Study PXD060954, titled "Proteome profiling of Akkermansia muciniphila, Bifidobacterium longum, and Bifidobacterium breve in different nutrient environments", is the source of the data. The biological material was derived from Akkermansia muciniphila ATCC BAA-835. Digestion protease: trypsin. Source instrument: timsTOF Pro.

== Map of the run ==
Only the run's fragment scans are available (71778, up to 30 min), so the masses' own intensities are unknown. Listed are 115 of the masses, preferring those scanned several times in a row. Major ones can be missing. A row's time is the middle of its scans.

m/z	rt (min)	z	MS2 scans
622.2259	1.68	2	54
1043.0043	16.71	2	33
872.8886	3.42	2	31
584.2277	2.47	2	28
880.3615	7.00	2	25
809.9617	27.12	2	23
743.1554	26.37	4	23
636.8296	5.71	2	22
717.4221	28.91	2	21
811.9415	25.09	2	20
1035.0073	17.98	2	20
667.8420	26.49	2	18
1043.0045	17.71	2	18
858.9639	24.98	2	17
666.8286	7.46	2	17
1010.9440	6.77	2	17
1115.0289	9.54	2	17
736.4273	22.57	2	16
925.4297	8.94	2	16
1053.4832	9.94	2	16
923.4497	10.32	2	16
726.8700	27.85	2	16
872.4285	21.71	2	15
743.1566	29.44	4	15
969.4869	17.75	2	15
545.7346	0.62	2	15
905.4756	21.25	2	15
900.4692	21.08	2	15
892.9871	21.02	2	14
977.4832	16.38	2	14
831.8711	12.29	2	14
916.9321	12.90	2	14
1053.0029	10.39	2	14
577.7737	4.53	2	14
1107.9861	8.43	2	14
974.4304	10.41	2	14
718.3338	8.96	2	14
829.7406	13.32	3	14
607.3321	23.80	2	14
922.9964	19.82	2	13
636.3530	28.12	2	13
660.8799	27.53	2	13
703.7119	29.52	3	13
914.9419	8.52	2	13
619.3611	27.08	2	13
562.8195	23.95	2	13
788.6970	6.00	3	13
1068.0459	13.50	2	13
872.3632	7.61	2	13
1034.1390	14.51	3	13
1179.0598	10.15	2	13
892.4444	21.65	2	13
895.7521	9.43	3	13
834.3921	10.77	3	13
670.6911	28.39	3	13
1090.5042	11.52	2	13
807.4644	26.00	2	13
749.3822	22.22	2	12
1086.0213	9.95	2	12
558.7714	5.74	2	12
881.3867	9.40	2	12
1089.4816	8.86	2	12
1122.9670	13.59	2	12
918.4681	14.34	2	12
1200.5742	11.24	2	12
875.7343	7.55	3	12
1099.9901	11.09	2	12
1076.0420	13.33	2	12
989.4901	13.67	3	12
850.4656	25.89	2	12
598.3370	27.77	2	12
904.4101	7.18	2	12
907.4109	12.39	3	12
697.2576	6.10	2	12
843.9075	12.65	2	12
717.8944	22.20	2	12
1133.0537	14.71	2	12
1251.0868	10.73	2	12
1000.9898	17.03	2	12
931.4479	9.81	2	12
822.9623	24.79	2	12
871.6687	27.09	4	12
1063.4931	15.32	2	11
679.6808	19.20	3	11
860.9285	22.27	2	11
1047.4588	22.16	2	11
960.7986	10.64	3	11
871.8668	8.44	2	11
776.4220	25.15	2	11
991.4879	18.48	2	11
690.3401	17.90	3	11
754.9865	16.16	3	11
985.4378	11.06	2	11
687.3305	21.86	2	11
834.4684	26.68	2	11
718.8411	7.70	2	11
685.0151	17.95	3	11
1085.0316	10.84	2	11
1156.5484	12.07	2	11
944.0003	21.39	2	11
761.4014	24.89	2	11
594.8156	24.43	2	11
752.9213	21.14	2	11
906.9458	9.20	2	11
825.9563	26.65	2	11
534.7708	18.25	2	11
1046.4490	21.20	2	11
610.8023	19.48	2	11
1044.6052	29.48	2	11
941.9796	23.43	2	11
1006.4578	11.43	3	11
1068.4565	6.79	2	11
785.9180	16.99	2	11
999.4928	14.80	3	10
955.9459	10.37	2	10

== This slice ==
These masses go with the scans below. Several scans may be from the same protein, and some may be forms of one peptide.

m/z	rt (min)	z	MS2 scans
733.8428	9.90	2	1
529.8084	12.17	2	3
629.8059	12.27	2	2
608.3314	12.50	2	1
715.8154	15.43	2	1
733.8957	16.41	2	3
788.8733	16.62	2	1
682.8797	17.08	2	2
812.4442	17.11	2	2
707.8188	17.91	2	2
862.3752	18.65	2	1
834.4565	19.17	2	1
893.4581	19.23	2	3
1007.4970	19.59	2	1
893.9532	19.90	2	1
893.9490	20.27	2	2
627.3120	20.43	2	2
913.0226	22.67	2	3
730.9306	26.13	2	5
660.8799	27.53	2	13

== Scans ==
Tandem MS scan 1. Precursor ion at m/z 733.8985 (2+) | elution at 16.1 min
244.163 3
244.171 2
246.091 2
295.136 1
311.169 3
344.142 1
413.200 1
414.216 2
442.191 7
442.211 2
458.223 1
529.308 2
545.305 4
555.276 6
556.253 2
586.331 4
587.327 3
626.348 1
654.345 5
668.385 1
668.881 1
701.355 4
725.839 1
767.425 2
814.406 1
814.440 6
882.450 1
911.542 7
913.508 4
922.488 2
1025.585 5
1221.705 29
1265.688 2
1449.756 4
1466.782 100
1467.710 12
Possible peptides:
* MNPVNPLRPGFPK: confident, 99%
Fragment assignments:
ion	m/z
y2	244.163
b2	246.091
NPV internal	311.169
a4	414.216
b4	442.211
y5	545.305
b5	556.253
PLRPGF internal	668.385
y8	911.542
b8	922.488
y9	1025.585
y11	1221.705
parent	1466.782

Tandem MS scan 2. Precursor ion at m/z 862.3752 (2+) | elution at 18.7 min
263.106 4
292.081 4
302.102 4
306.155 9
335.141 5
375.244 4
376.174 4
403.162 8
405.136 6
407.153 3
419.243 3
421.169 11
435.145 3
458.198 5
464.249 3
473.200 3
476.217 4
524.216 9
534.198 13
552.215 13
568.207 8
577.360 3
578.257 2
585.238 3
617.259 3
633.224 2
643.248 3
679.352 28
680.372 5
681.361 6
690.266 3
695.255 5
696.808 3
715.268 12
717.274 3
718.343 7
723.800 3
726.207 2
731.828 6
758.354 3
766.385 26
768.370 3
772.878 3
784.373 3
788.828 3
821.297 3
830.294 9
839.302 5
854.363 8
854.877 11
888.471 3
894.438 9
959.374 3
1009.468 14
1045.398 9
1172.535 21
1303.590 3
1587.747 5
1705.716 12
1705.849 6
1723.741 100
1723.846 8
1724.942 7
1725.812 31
Possible peptides:
* FDASMYDQSPYLMR: confident, 99%
Fragment assignments:
ion	m/z
b2	263.106
y2	306.155
b4-H2O	403.162
YDQ internal	407.153
y3	419.243
b4	421.169
a5	524.216
b5-H2O	534.198
b5	552.215
y9-NH3(2+)	578.257
y5	679.352
b6	715.268
y6	766.385
y13(2+)	788.828
b7	830.294
y7	894.438
y8	1009.468
b9	1045.398
y9	1172.535
y10	1303.590
parent	1723.741

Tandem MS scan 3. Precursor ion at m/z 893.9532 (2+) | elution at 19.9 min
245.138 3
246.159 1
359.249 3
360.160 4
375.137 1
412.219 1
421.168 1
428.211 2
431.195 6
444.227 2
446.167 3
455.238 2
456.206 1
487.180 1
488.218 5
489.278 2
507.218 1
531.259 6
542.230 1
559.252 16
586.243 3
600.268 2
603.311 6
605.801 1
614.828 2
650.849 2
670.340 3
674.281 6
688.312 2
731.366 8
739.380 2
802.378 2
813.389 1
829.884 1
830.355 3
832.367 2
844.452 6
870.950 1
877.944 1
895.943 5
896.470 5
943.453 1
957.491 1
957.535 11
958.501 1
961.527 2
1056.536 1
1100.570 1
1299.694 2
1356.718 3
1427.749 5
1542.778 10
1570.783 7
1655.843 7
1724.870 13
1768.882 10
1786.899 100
Possible peptides:
* MLDAGAN(deam)GVLLQDELAR: confident, 99%
Fragment assignments:
ion	m/z
y2	246.159
b3	360.160
b4	431.195
b5	488.218
a6	531.259
b6	559.252
y5	603.311
y11(2+)	614.828
y13-NH3(2+)	670.340
b7	674.281
y6	731.366
y7	844.452
b10	943.453
y8	957.535
b11	1056.536
y12	1299.694
y13	1356.718
y14	1427.749
y15	1542.778
y16	1655.843
parent	1786.899

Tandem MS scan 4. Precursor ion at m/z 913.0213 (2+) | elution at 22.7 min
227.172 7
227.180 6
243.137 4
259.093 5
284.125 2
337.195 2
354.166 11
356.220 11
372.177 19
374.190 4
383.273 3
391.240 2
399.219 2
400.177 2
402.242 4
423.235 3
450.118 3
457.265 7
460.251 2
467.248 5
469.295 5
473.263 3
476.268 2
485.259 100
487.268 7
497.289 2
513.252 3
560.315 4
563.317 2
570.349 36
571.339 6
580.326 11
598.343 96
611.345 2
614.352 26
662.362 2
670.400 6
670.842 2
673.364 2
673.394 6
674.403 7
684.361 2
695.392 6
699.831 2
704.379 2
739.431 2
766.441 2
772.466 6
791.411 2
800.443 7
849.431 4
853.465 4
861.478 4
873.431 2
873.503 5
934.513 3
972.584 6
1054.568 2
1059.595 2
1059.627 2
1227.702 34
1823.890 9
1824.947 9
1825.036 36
Possible peptides:
* LIEEIPASVTVLSAGGIR: confident, 99%
Fragment assignments:
ion	m/z
b2	227.172
EE internal	259.093
IEE-H2O internal	354.166
b3	356.220
IEE internal	372.177
y4	402.242
a4	457.265
b4-H2O	467.248
b4	485.259
y6	560.315
a5	570.349
b5-H2O	580.326
b5	598.343
y13(2+)	614.352
y7	673.394
b6	695.392
b7	766.441
y8	772.466
b8	853.465
y9	873.503
b9-H2O	934.513
y10	972.584
y11	1059.627
y13	1227.702
parent	1825.036

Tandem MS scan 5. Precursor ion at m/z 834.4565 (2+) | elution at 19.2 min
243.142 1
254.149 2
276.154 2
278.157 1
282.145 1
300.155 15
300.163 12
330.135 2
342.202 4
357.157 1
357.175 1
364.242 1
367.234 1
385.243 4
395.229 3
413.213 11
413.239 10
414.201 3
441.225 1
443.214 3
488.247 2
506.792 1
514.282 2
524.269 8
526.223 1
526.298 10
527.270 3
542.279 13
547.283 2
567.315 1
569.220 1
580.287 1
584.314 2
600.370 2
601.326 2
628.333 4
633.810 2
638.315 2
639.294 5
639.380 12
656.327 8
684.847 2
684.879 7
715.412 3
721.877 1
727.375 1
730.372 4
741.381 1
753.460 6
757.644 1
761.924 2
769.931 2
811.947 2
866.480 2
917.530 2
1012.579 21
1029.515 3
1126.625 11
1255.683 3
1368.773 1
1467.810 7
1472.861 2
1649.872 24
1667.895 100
Possible peptides:
* EVAIQRKIAGYYEK: tentative, 45%
* something unlisted: tentative, 55%
Fragment assignments:
ion	m/z
y2	276.154
b3-H2O	282.145
b3	300.155
a4	385.243
b4-H2O	395.229
y7-H2O(2+)	413.213
b4	413.239
b5-NH3	524.269
y10(2+)	628.333
y11(2+)	684.879
y13(2+)	769.931
y10	1255.683
y11	1368.773
parent	1667.895

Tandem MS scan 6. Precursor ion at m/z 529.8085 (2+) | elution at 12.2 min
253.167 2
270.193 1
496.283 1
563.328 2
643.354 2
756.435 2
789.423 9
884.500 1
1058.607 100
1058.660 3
Possible peptides:
* LRPEFIQR: confident, 99%
Fragment assignments:
ion	m/z
b2-NH3	253.167
b2	270.193
b4	496.283
y4	563.328
b5	643.354
b6	756.435
y6	789.423
b7	884.500
parent	1058.607

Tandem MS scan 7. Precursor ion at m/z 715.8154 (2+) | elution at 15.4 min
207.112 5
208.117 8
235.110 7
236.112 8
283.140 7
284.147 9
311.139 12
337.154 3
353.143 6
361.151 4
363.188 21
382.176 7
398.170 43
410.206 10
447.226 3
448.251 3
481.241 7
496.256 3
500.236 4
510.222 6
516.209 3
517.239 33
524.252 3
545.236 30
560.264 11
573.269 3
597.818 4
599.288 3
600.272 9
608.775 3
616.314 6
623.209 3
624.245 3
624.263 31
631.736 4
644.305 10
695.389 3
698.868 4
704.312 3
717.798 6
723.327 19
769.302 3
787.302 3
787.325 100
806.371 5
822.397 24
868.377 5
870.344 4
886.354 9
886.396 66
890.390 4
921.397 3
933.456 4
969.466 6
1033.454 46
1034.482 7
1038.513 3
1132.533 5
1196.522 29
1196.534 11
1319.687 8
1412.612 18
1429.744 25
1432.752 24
Possible peptides:
* YAYFVYNM(ox)SEK: confident, 99%
Fragment assignments:
ion	m/z
a2	207.112
b2	235.110
YF internal	311.139
y3	363.188
AYF internal	382.176
b3	398.170
YFV internal	410.206
AYFV internal	481.241
y4	510.222
y8(2+)	517.239
FVYN internal	524.252
b4	545.236
y5-CH4SO	560.264
YFVY internal	573.269
a5	616.314
y5	624.263
b5	644.305
y6-CH4SO	723.327
y6	787.325
y7-CH4SO	822.397
y7-H2O	868.377
y7	886.396
b7	921.397
y8-CH4SO	969.466
y8	1033.454
y9-CH4SO	1132.533
y9	1196.534

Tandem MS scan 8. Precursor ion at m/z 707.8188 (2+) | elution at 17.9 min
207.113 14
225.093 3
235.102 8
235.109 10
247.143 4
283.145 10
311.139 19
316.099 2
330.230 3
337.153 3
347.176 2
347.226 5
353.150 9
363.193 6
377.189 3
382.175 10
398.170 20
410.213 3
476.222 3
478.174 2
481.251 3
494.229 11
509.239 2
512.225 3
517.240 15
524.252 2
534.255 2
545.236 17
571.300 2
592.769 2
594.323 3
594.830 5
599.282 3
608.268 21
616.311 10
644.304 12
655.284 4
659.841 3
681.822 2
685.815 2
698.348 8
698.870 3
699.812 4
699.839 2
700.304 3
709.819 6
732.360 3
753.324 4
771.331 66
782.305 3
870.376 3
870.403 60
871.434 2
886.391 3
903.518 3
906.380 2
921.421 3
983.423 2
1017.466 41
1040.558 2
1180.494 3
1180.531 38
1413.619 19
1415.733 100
Relative to scan 7, this peptide measures about 15.99 Da lighter. Recurring here: scan 7's b2, b3, b4, b5 and y3. Moved by the same mass: scan 7's y4 to 494.229, y5 to 608.268, y6 to 771.331, y7 to 870.403, y8 to 1017.466.
Possible peptides:
* YAYFVYNMSEK: confident, 99%
Fragment assignments:
ion	m/z
a2	207.113
b2	235.109
FV internal	247.143
YF-CO internal	283.145
YF internal	311.139
y3	363.193
AYF internal	382.175
b3	398.170
y4-H2O	476.222
y4	494.229
y8(2+)	509.239
a4	517.240
FVYN internal	524.252
b4	545.236
y5	608.268
a5	616.311
b5	644.304
y6-H2O	753.324
y6	771.331
y7	870.403
b7	921.421
y8	1017.466
y9	1180.531

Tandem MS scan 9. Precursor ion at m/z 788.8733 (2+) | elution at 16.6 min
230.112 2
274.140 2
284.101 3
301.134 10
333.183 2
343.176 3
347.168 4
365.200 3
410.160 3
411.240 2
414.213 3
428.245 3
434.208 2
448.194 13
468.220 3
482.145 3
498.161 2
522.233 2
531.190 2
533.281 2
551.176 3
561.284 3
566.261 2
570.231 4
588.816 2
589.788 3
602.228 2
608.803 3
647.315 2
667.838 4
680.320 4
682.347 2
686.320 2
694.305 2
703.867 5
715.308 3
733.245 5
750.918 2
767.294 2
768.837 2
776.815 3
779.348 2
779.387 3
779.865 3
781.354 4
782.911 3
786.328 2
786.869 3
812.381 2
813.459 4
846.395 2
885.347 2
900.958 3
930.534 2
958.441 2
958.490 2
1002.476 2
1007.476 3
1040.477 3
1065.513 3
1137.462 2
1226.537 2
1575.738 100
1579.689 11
Possible peptides:
* YHFINPDFDPSPK: doubtful, 25%
* something unlisted: leaning, 75%
Fragment assignments:
ion	m/z
b2	301.134
y4	428.245
b3	448.194
b4	561.284
parent-H2O(2+)	779.865

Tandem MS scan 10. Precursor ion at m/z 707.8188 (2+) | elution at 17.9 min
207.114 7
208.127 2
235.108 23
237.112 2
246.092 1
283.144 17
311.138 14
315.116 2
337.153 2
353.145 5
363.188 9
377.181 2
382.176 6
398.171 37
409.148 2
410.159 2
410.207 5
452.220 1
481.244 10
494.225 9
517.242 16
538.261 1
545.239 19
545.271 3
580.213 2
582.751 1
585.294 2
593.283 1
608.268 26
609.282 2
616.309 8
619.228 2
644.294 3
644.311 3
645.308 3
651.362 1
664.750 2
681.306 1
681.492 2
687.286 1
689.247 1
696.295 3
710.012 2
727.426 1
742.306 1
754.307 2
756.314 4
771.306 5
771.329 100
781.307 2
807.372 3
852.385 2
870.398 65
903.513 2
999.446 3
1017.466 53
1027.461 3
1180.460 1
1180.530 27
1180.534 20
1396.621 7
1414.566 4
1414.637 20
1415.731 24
Same precursor as scan 8 and at about the same time. Recurring here: that scan's b5, y3, y4, y5, y6, y7, y8 and y9.
Possible peptides:
* YAYFVYNMSEK: confident, 99%
Fragment assignments:
ion	m/z
a2	207.114
b2	235.108
NM internal	246.092
YF-CO internal	283.144
YF internal	311.138
y3	363.188
VYN internal	377.181
AYF internal	382.176
b3	398.171
YFV internal	410.207
AYFV internal	481.244
y4	494.225
a4	517.242
b4	545.239
y5	608.268
a5	616.309
b5	644.311
y6-NH3	754.307
y6	771.329
b6	807.372
y7-H2O	852.385
y7	870.398
y8-H2O	999.446
y8	1017.466
y9	1180.534
parent	1414.637

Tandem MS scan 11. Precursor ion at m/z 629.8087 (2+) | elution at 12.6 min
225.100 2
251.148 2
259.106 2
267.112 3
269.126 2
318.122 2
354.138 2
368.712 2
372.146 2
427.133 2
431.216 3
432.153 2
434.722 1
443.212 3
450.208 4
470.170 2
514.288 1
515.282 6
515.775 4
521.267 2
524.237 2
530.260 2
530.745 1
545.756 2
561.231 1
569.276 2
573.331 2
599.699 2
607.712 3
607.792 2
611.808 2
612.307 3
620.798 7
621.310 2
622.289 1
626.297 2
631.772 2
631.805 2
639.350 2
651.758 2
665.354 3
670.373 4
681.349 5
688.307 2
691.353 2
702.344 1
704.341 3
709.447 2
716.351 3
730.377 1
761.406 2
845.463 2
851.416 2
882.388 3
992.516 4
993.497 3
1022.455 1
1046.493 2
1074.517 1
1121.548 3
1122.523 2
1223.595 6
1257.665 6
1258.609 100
Possible peptides:
* HESTLLQGMDK: fairly confident, 90%
Fragment assignments:
ion	m/z
b2	267.112
b3	354.138
y4	450.208
y5-NH3	561.231
parent-H2O(2+)	620.798
parent-NH3(2+)	621.310
b6	681.349
y6	691.353
y9	992.516
y10	1121.548

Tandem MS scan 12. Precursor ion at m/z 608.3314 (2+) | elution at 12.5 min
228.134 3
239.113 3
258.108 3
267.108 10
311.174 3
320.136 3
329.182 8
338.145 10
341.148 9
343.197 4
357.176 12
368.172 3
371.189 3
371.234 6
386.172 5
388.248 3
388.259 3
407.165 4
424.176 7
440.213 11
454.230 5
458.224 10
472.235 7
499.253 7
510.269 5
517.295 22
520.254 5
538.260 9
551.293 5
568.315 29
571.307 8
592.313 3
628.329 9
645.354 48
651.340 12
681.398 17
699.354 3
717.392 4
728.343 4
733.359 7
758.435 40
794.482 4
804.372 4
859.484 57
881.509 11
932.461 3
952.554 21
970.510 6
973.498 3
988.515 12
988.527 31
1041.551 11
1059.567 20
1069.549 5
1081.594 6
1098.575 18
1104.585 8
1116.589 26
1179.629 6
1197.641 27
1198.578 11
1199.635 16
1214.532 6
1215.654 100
Possible peptides:
* VGAETIQEQIK: leaning, 65%
* VGAETIQEQLK: doubtful, 30%
These differ only by I and L, which have the same mass.
Fragment assignments, assuming the first:
ion	m/z
b3	228.134
QE internal	258.108
a4	329.182
TIQ internal	343.197
b4	357.176
IQE internal	371.189
y3-NH3	371.234
y3	388.259
b5-H2O	440.213
b5	458.224
ETIQ internal	472.235
IQEQ internal	499.253
y4	517.295
b6	571.307
y5-NH3	628.329
y5	645.354
b7	699.354
y6	758.435
y7	859.484
y8-H2O	970.510
y8	988.527
y9-H2O	1041.551
y9	1059.567
b10	1069.549
y10-H2O	1098.575
y10	1116.589
parent	1215.654

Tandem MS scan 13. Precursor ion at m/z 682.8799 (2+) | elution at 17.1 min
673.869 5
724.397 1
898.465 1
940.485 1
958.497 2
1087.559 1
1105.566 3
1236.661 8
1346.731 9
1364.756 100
Possible peptides:
* KPLQEQFSFIK: confident, 99%
Fragment assignments:
ion	m/z
parent-H2O(2+)	673.869
b6	724.397
y7	898.465
b8-H2O	940.485
b8	958.497
b9-H2O	1087.559
b9	1105.566
y10	1236.661
parent	1364.756

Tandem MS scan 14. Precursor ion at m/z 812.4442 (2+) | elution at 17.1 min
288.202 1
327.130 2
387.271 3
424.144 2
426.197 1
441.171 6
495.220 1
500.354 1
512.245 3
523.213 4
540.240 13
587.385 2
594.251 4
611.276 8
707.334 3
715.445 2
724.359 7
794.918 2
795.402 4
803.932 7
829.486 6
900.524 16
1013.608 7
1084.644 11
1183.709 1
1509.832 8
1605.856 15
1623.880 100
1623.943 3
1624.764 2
Possible peptides:
* NPDNVAIANQSIVLR: confident, 99%
Fragment assignments:
ion	m/z
y2	288.202
b3	327.130
y3	387.271
b4-NH3	424.144
PDNV internal	426.197
b4	441.171
y4	500.354
a5	512.245
b5-NH3	523.213
b5	540.240
y5	587.385
b6-NH3	594.251
b6	611.276
b7-NH3	707.334
y6	715.445
b7	724.359
b8	795.402
parent-NH3(2+)	803.932
y7	829.486
y8	900.524
y9	1013.608
y10	1084.644
y11	1183.709
y14	1509.832
parent	1623.880

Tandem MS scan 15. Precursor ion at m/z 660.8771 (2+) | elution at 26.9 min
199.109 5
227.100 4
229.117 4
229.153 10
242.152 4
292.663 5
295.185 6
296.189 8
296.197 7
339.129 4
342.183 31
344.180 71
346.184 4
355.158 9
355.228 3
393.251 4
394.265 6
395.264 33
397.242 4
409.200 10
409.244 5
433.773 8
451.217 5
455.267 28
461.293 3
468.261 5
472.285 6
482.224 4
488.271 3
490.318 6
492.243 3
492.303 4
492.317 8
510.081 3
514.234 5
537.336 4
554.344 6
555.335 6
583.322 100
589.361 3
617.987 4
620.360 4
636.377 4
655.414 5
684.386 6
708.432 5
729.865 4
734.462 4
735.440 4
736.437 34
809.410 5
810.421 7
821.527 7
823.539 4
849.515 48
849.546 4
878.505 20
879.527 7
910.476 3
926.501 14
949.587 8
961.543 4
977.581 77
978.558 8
Possible peptides: not identified

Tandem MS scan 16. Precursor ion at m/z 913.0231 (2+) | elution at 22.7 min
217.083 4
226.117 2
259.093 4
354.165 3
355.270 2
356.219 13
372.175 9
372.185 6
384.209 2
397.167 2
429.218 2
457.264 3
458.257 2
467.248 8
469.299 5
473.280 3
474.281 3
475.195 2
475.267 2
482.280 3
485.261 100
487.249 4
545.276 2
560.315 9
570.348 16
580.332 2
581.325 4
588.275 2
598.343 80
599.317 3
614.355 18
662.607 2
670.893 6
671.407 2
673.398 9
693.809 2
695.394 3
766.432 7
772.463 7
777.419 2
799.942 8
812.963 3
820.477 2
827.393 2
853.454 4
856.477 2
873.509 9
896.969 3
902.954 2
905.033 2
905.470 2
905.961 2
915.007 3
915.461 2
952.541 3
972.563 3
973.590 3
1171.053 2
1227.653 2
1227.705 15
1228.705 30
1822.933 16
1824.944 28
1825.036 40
Same precursor as scan 4 and at about the same time. The peaks in common include scan 4's b7, b8, y6, y7, y8, y9, y13 and y13(2+).
Possible peptides:
* LIEEIPASVTVLSAGGIR: confident, 99%
Fragment assignments:
ion	m/z
EE internal	259.093
IEE-H2O internal	354.165
b3	356.219
IEE internal	372.175
a4	457.264
b4-H2O	467.248
y5	473.280
b4	485.261
y6	560.315
a5	570.348
b5-H2O	580.332
b5	598.343
y13(2+)	614.355
y14(2+)	670.893
y7	673.398
b6	695.394
b7	766.432
y8	772.463
y16(2+)	799.942
b8	853.454
y17(2+)	856.477
y9	873.509
b9	952.541
y13	1227.705
parent	1825.036

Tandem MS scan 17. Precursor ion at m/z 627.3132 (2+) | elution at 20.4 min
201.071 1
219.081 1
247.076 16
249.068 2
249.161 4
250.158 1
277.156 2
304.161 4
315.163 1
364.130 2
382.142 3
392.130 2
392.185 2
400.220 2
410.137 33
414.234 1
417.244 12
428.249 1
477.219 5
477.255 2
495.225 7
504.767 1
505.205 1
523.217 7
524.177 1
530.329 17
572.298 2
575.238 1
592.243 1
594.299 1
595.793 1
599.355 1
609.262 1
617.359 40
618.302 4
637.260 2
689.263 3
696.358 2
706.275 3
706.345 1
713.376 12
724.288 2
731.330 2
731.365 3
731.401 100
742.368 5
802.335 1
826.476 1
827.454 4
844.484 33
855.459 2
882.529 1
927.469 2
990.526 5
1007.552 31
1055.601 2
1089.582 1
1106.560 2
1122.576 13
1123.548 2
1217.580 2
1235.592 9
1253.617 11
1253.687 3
Possible peptides:
* MDYLNSILER: confident, 99%
Fragment assignments:
ion	m/z
a2	219.081
b2	247.076
YL-CO internal	249.161
YL internal	277.156
y2	304.161
LNS internal	315.163
a3	382.142
b3-H2O	392.130
y3-NH3	400.220
b3	410.137
y7-NH3(2+)	414.234
y3	417.244
LNSI internal	428.249
a4	495.225
b4-H2O	505.205
b4	523.217
y4	530.329
y5-H2O	599.355
y5	617.359
parent-H2O(2+)	618.302
b5	637.260
b6	724.288
y6	731.401
y7-H2O	826.476
y7-NH3	827.454
y7	844.484
y8-NH3	990.526
y8	1007.552
y9	1122.576
parent	1253.617

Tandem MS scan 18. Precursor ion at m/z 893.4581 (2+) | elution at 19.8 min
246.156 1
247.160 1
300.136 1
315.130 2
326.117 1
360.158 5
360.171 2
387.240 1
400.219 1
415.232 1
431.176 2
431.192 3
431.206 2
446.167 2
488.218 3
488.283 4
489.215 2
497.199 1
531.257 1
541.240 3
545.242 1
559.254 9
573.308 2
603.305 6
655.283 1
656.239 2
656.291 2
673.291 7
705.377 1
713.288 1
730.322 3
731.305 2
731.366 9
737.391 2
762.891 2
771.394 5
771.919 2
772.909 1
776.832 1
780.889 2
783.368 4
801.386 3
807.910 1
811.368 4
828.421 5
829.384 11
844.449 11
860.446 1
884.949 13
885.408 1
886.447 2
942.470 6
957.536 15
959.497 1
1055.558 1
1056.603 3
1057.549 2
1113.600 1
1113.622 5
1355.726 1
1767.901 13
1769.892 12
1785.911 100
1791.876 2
Relative to scan 3, this peptide measures about 0.99 Da lighter. Shared peaks include that scan's b4, b5, b6, y2, y5, y6, y7 and y8. Moved by the same mass: that scan's b7 to 673.291, b10 to 942.470, b11 to 1055.558, y13 to 1355.726.
Possible peptides:
* MLDAGANGVLLQDELAR: confident, 99%
Fragment assignments:
ion	m/z
y2	246.156
DAGA internal	315.130
b3	360.158
b4	431.192
b5	488.218
y4	488.283
a6	531.257
b6-H2O	541.240
b6	559.254
y5	603.305
b7-H2O	655.283
b7	673.291
y14-NH3(2+)	705.377
b8-NH3	713.288
b8	730.322
y6	731.366
y15-NH3(2+)	762.891
y15(2+)	771.394
a9	801.386
b9-H2O	811.368
b9	829.384
y7	844.449
parent-NH3(2+)	884.949
b10	942.470
y8	957.536
b11	1055.558
y9	1056.603
y10	1113.622
y13	1355.726
parent	1785.911

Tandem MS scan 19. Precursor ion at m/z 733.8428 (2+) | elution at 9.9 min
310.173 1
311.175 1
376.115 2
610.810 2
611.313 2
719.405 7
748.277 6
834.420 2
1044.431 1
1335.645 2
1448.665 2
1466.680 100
Possible peptides:
* MDEEKDPQAIYK: confident, 99%
Fragment assignments:
ion	m/z
y2	310.173
b3	376.115
y10(2+)	610.810
y10(2+) M+1	611.313
y6	719.405
b6	748.277
y7	834.420
b9	1044.431
y11	1335.645
parent	1466.680

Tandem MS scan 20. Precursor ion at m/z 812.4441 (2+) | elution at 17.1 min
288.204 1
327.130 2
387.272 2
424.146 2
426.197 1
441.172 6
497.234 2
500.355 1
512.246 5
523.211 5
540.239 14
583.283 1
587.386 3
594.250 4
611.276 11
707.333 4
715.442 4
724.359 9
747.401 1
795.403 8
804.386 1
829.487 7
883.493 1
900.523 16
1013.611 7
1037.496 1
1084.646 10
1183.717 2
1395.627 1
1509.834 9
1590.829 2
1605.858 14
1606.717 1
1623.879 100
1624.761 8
Same precursor as scan 14 and at about the same time. Shared peaks include that scan's y5, y6, y7, y8, y9, y10, y11 and y14.
Possible peptides:
* NPDNVAIANQSIVLR: confident, 99%
Fragment assignments:
ion	m/z
y2	288.204
b3	327.130
y3	387.272
b4-NH3	424.146
PDNV internal	426.197
b4	441.172
PDNVA internal	497.234
y4	500.355
a5	512.246
b5-NH3	523.211
b5	540.239
a6	583.283
y5	587.386
b6-NH3	594.250
b6	611.276
b7-NH3	707.333
y6	715.442
b7	724.359
b8	795.403
y7	829.487
y8-NH3	883.493
y8	900.523
y9	1013.611
b10	1037.496
y10	1084.646
y11	1183.717
y14	1509.834
parent	1623.879

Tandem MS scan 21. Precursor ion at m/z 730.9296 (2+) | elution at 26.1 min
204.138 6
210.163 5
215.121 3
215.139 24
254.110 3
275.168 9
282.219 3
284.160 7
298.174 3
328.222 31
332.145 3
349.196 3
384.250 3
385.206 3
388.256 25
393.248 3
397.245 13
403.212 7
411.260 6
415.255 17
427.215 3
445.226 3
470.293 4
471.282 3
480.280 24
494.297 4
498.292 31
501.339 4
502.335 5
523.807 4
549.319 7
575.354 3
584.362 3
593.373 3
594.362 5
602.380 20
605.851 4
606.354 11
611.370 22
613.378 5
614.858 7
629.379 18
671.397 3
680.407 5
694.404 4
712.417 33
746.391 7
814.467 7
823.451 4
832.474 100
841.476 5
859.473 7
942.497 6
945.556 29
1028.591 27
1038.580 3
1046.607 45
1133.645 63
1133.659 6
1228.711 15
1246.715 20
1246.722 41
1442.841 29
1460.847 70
Possible peptides:
* TILSTLTETIIAGK: confident, 99%
Fragment assignments:
ion	m/z
b2	215.139
y3	275.168
b3	328.222
TET internal	332.145
y4	388.256
b4-H2O	397.245
b4	415.255
TLTE internal	445.226
b5-H2O	498.292
y5	501.339
y10(2+)	523.807
y6	602.380
b6-H2O	611.370
y12-H2O(2+)	614.858
b6	629.379
y13-H2O(2+)	671.397
y13(2+)	680.407
b7-H2O	712.417
y8-H2O	814.467
y8	832.474
b8	859.473
y9	945.556
y10-H2O	1028.591
y10	1046.607
y11	1133.645
y12-H2O	1228.711
y12	1246.722
parent	1460.847

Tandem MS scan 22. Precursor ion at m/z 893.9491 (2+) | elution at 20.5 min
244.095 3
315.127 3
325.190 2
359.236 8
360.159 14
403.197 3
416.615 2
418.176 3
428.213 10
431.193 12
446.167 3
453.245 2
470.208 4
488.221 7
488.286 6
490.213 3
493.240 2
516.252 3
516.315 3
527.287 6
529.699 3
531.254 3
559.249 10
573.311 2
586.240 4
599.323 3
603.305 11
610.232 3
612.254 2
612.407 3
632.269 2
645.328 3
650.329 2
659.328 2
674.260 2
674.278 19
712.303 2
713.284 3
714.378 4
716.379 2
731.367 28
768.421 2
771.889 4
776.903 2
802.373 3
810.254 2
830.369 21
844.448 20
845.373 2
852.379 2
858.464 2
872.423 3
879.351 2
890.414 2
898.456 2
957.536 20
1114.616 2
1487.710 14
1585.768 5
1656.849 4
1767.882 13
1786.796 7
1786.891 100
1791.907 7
Same precursor as scan 3. Recurring here: scan 3's b4, b5, b6, b7, y5, y6, y7 and y8.
Possible peptides:
* MLDAGAN(deam)GVLLQDELAR: fairly confident, 90%
Fragment assignments:
ion	m/z
DAGA internal	315.127
y3	359.236
b3	360.159
a4	403.197
b4	431.193
b5-H2O	470.208
b5	488.221
y4	488.286
a6	531.254
b6	559.249
y5	603.305
b7	674.278
b8-H2O	713.284
y14(2+)	714.378
y6	731.367
y15(2+)	771.889
a9	802.373
b9	830.369
y7	844.448
y8	957.536
parent	1786.891

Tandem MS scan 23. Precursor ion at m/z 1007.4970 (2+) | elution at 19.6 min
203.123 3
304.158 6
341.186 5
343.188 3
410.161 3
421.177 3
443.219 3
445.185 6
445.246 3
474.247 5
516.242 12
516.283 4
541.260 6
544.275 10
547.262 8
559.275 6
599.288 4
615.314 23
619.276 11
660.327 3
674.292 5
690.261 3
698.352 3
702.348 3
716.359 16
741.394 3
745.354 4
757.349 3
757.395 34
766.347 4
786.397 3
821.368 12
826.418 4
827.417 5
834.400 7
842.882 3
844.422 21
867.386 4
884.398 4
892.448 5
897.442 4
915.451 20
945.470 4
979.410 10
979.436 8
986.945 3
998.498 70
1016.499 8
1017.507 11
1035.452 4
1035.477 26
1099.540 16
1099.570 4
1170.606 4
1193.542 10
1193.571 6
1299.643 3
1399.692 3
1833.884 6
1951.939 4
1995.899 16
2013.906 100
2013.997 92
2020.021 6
Possible peptides:
* VMLEAATQATPGSPLGWER: fairly confident, 90%
Fragment assignments:
ion	m/z
a2	203.123
y2	304.158
a5	516.283
b5	544.275
y4	547.262
b6	615.314
b7-H2O	698.352
b7	716.359
y6	757.395
b8-H2O	826.418
b8	844.422
y17(2+)	892.448
b9-H2O	897.442
b9	915.451
y9	998.498
b10	1016.499
y10	1099.540
y13	1399.692
parent	2013.997

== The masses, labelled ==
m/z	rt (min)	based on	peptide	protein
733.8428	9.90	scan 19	MDEEKDPQAIYK	Uncharacterized protein (B2UKR6)
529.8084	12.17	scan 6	LRPEFIQR	Uncharacterized protein (B2UMC3)
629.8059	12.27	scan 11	HESTLLQGMDK	Transglutaminase-like domain-containing protein (B2UQ69)
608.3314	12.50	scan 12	VGAETIQEQIK (I or L uncertain)	Transglutaminase-like domain-containing protein (B2UQ69)
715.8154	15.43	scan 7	YAYFVYNM(ox)SEK	Uncharacterized protein (B2UNU4)
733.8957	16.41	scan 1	MNPVNPLRPGFPK	Transglutaminase-like domain-containing protein (B2UQ69)
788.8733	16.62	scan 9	YHFINPDFDPSPK (only a guess)	Uncharacterized protein (B2UKR6), if the peptide is right
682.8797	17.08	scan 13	KPLQEQFSFIK	Uncharacterized protein (B2UMC3)
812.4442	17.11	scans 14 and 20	NPDNVAIANQSIVLR	Uncharacterized protein (B2UNU4)
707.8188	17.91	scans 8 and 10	YAYFVYNMSEK	Uncharacterized protein (B2UNU4)
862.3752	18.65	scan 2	FDASMYDQSPYLMR	Transglutaminase-like domain-containing protein (B2UQ69)
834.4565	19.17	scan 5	EVAIQRKIAGYYEK (only a guess)	a variant or close relative of Transglutaminase-like domain-containing protein (B2UQ69), if the peptide is right
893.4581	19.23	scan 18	MLDAGANGVLLQDELAR	indole-3-glycerol-phosphate synthase (B2UP20)
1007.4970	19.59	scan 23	VMLEAATQATPGSPLGWER	Transglutaminase-like domain-containing protein (B2UQ69)
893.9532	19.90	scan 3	MLDAGAN(deam)GVLLQDELAR	indole-3-glycerol-phosphate synthase (B2UP20)
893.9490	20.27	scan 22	MLDAGAN(deam)GVLLQDELAR	indole-3-glycerol-phosphate synthase (B2UP20)
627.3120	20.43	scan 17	MDYLNSILER	indole-3-glycerol-phosphate synthase (B2UP20)
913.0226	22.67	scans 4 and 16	LIEEIPASVTVLSAGGIR	indole-3-glycerol-phosphate synthase (B2UP20)
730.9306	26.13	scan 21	TILSTLTETIIAGK	Uncharacterized protein (B2UNU4)
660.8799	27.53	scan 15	unlabelled	-

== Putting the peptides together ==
- Scans 1, 2, 11, 12 and 23: 5 peptides of Transglutaminase-like domain-containing protein (Amuc_0769, B2UQ69). These scans cover residues 1-13, 195-208, 219-229, 479-489 and 520-538 of its 742 residues. Scan 5 may belong here too.
- Scans 3, 4, 16, 17, 18 and 22: 3 peptides of indole-3-glycerol-phosphate synthase (Amuc_0552, B2UP20). These scans cover residues 1-10, 203-220 and 228-244 of its 261 residues.
- Scans 6 and 13: 2 peptides of Uncharacterized protein (Amuc_0229, B2UMC3). These scans cover residues 43-61 of its 165 residues.
- Scans 7, 8, 10, 14, 20 and 21: 3 peptides of Uncharacterized protein (Amuc_0476, B2UNU4). These scans cover residues 239-252 and 258-283 of its 304 residues.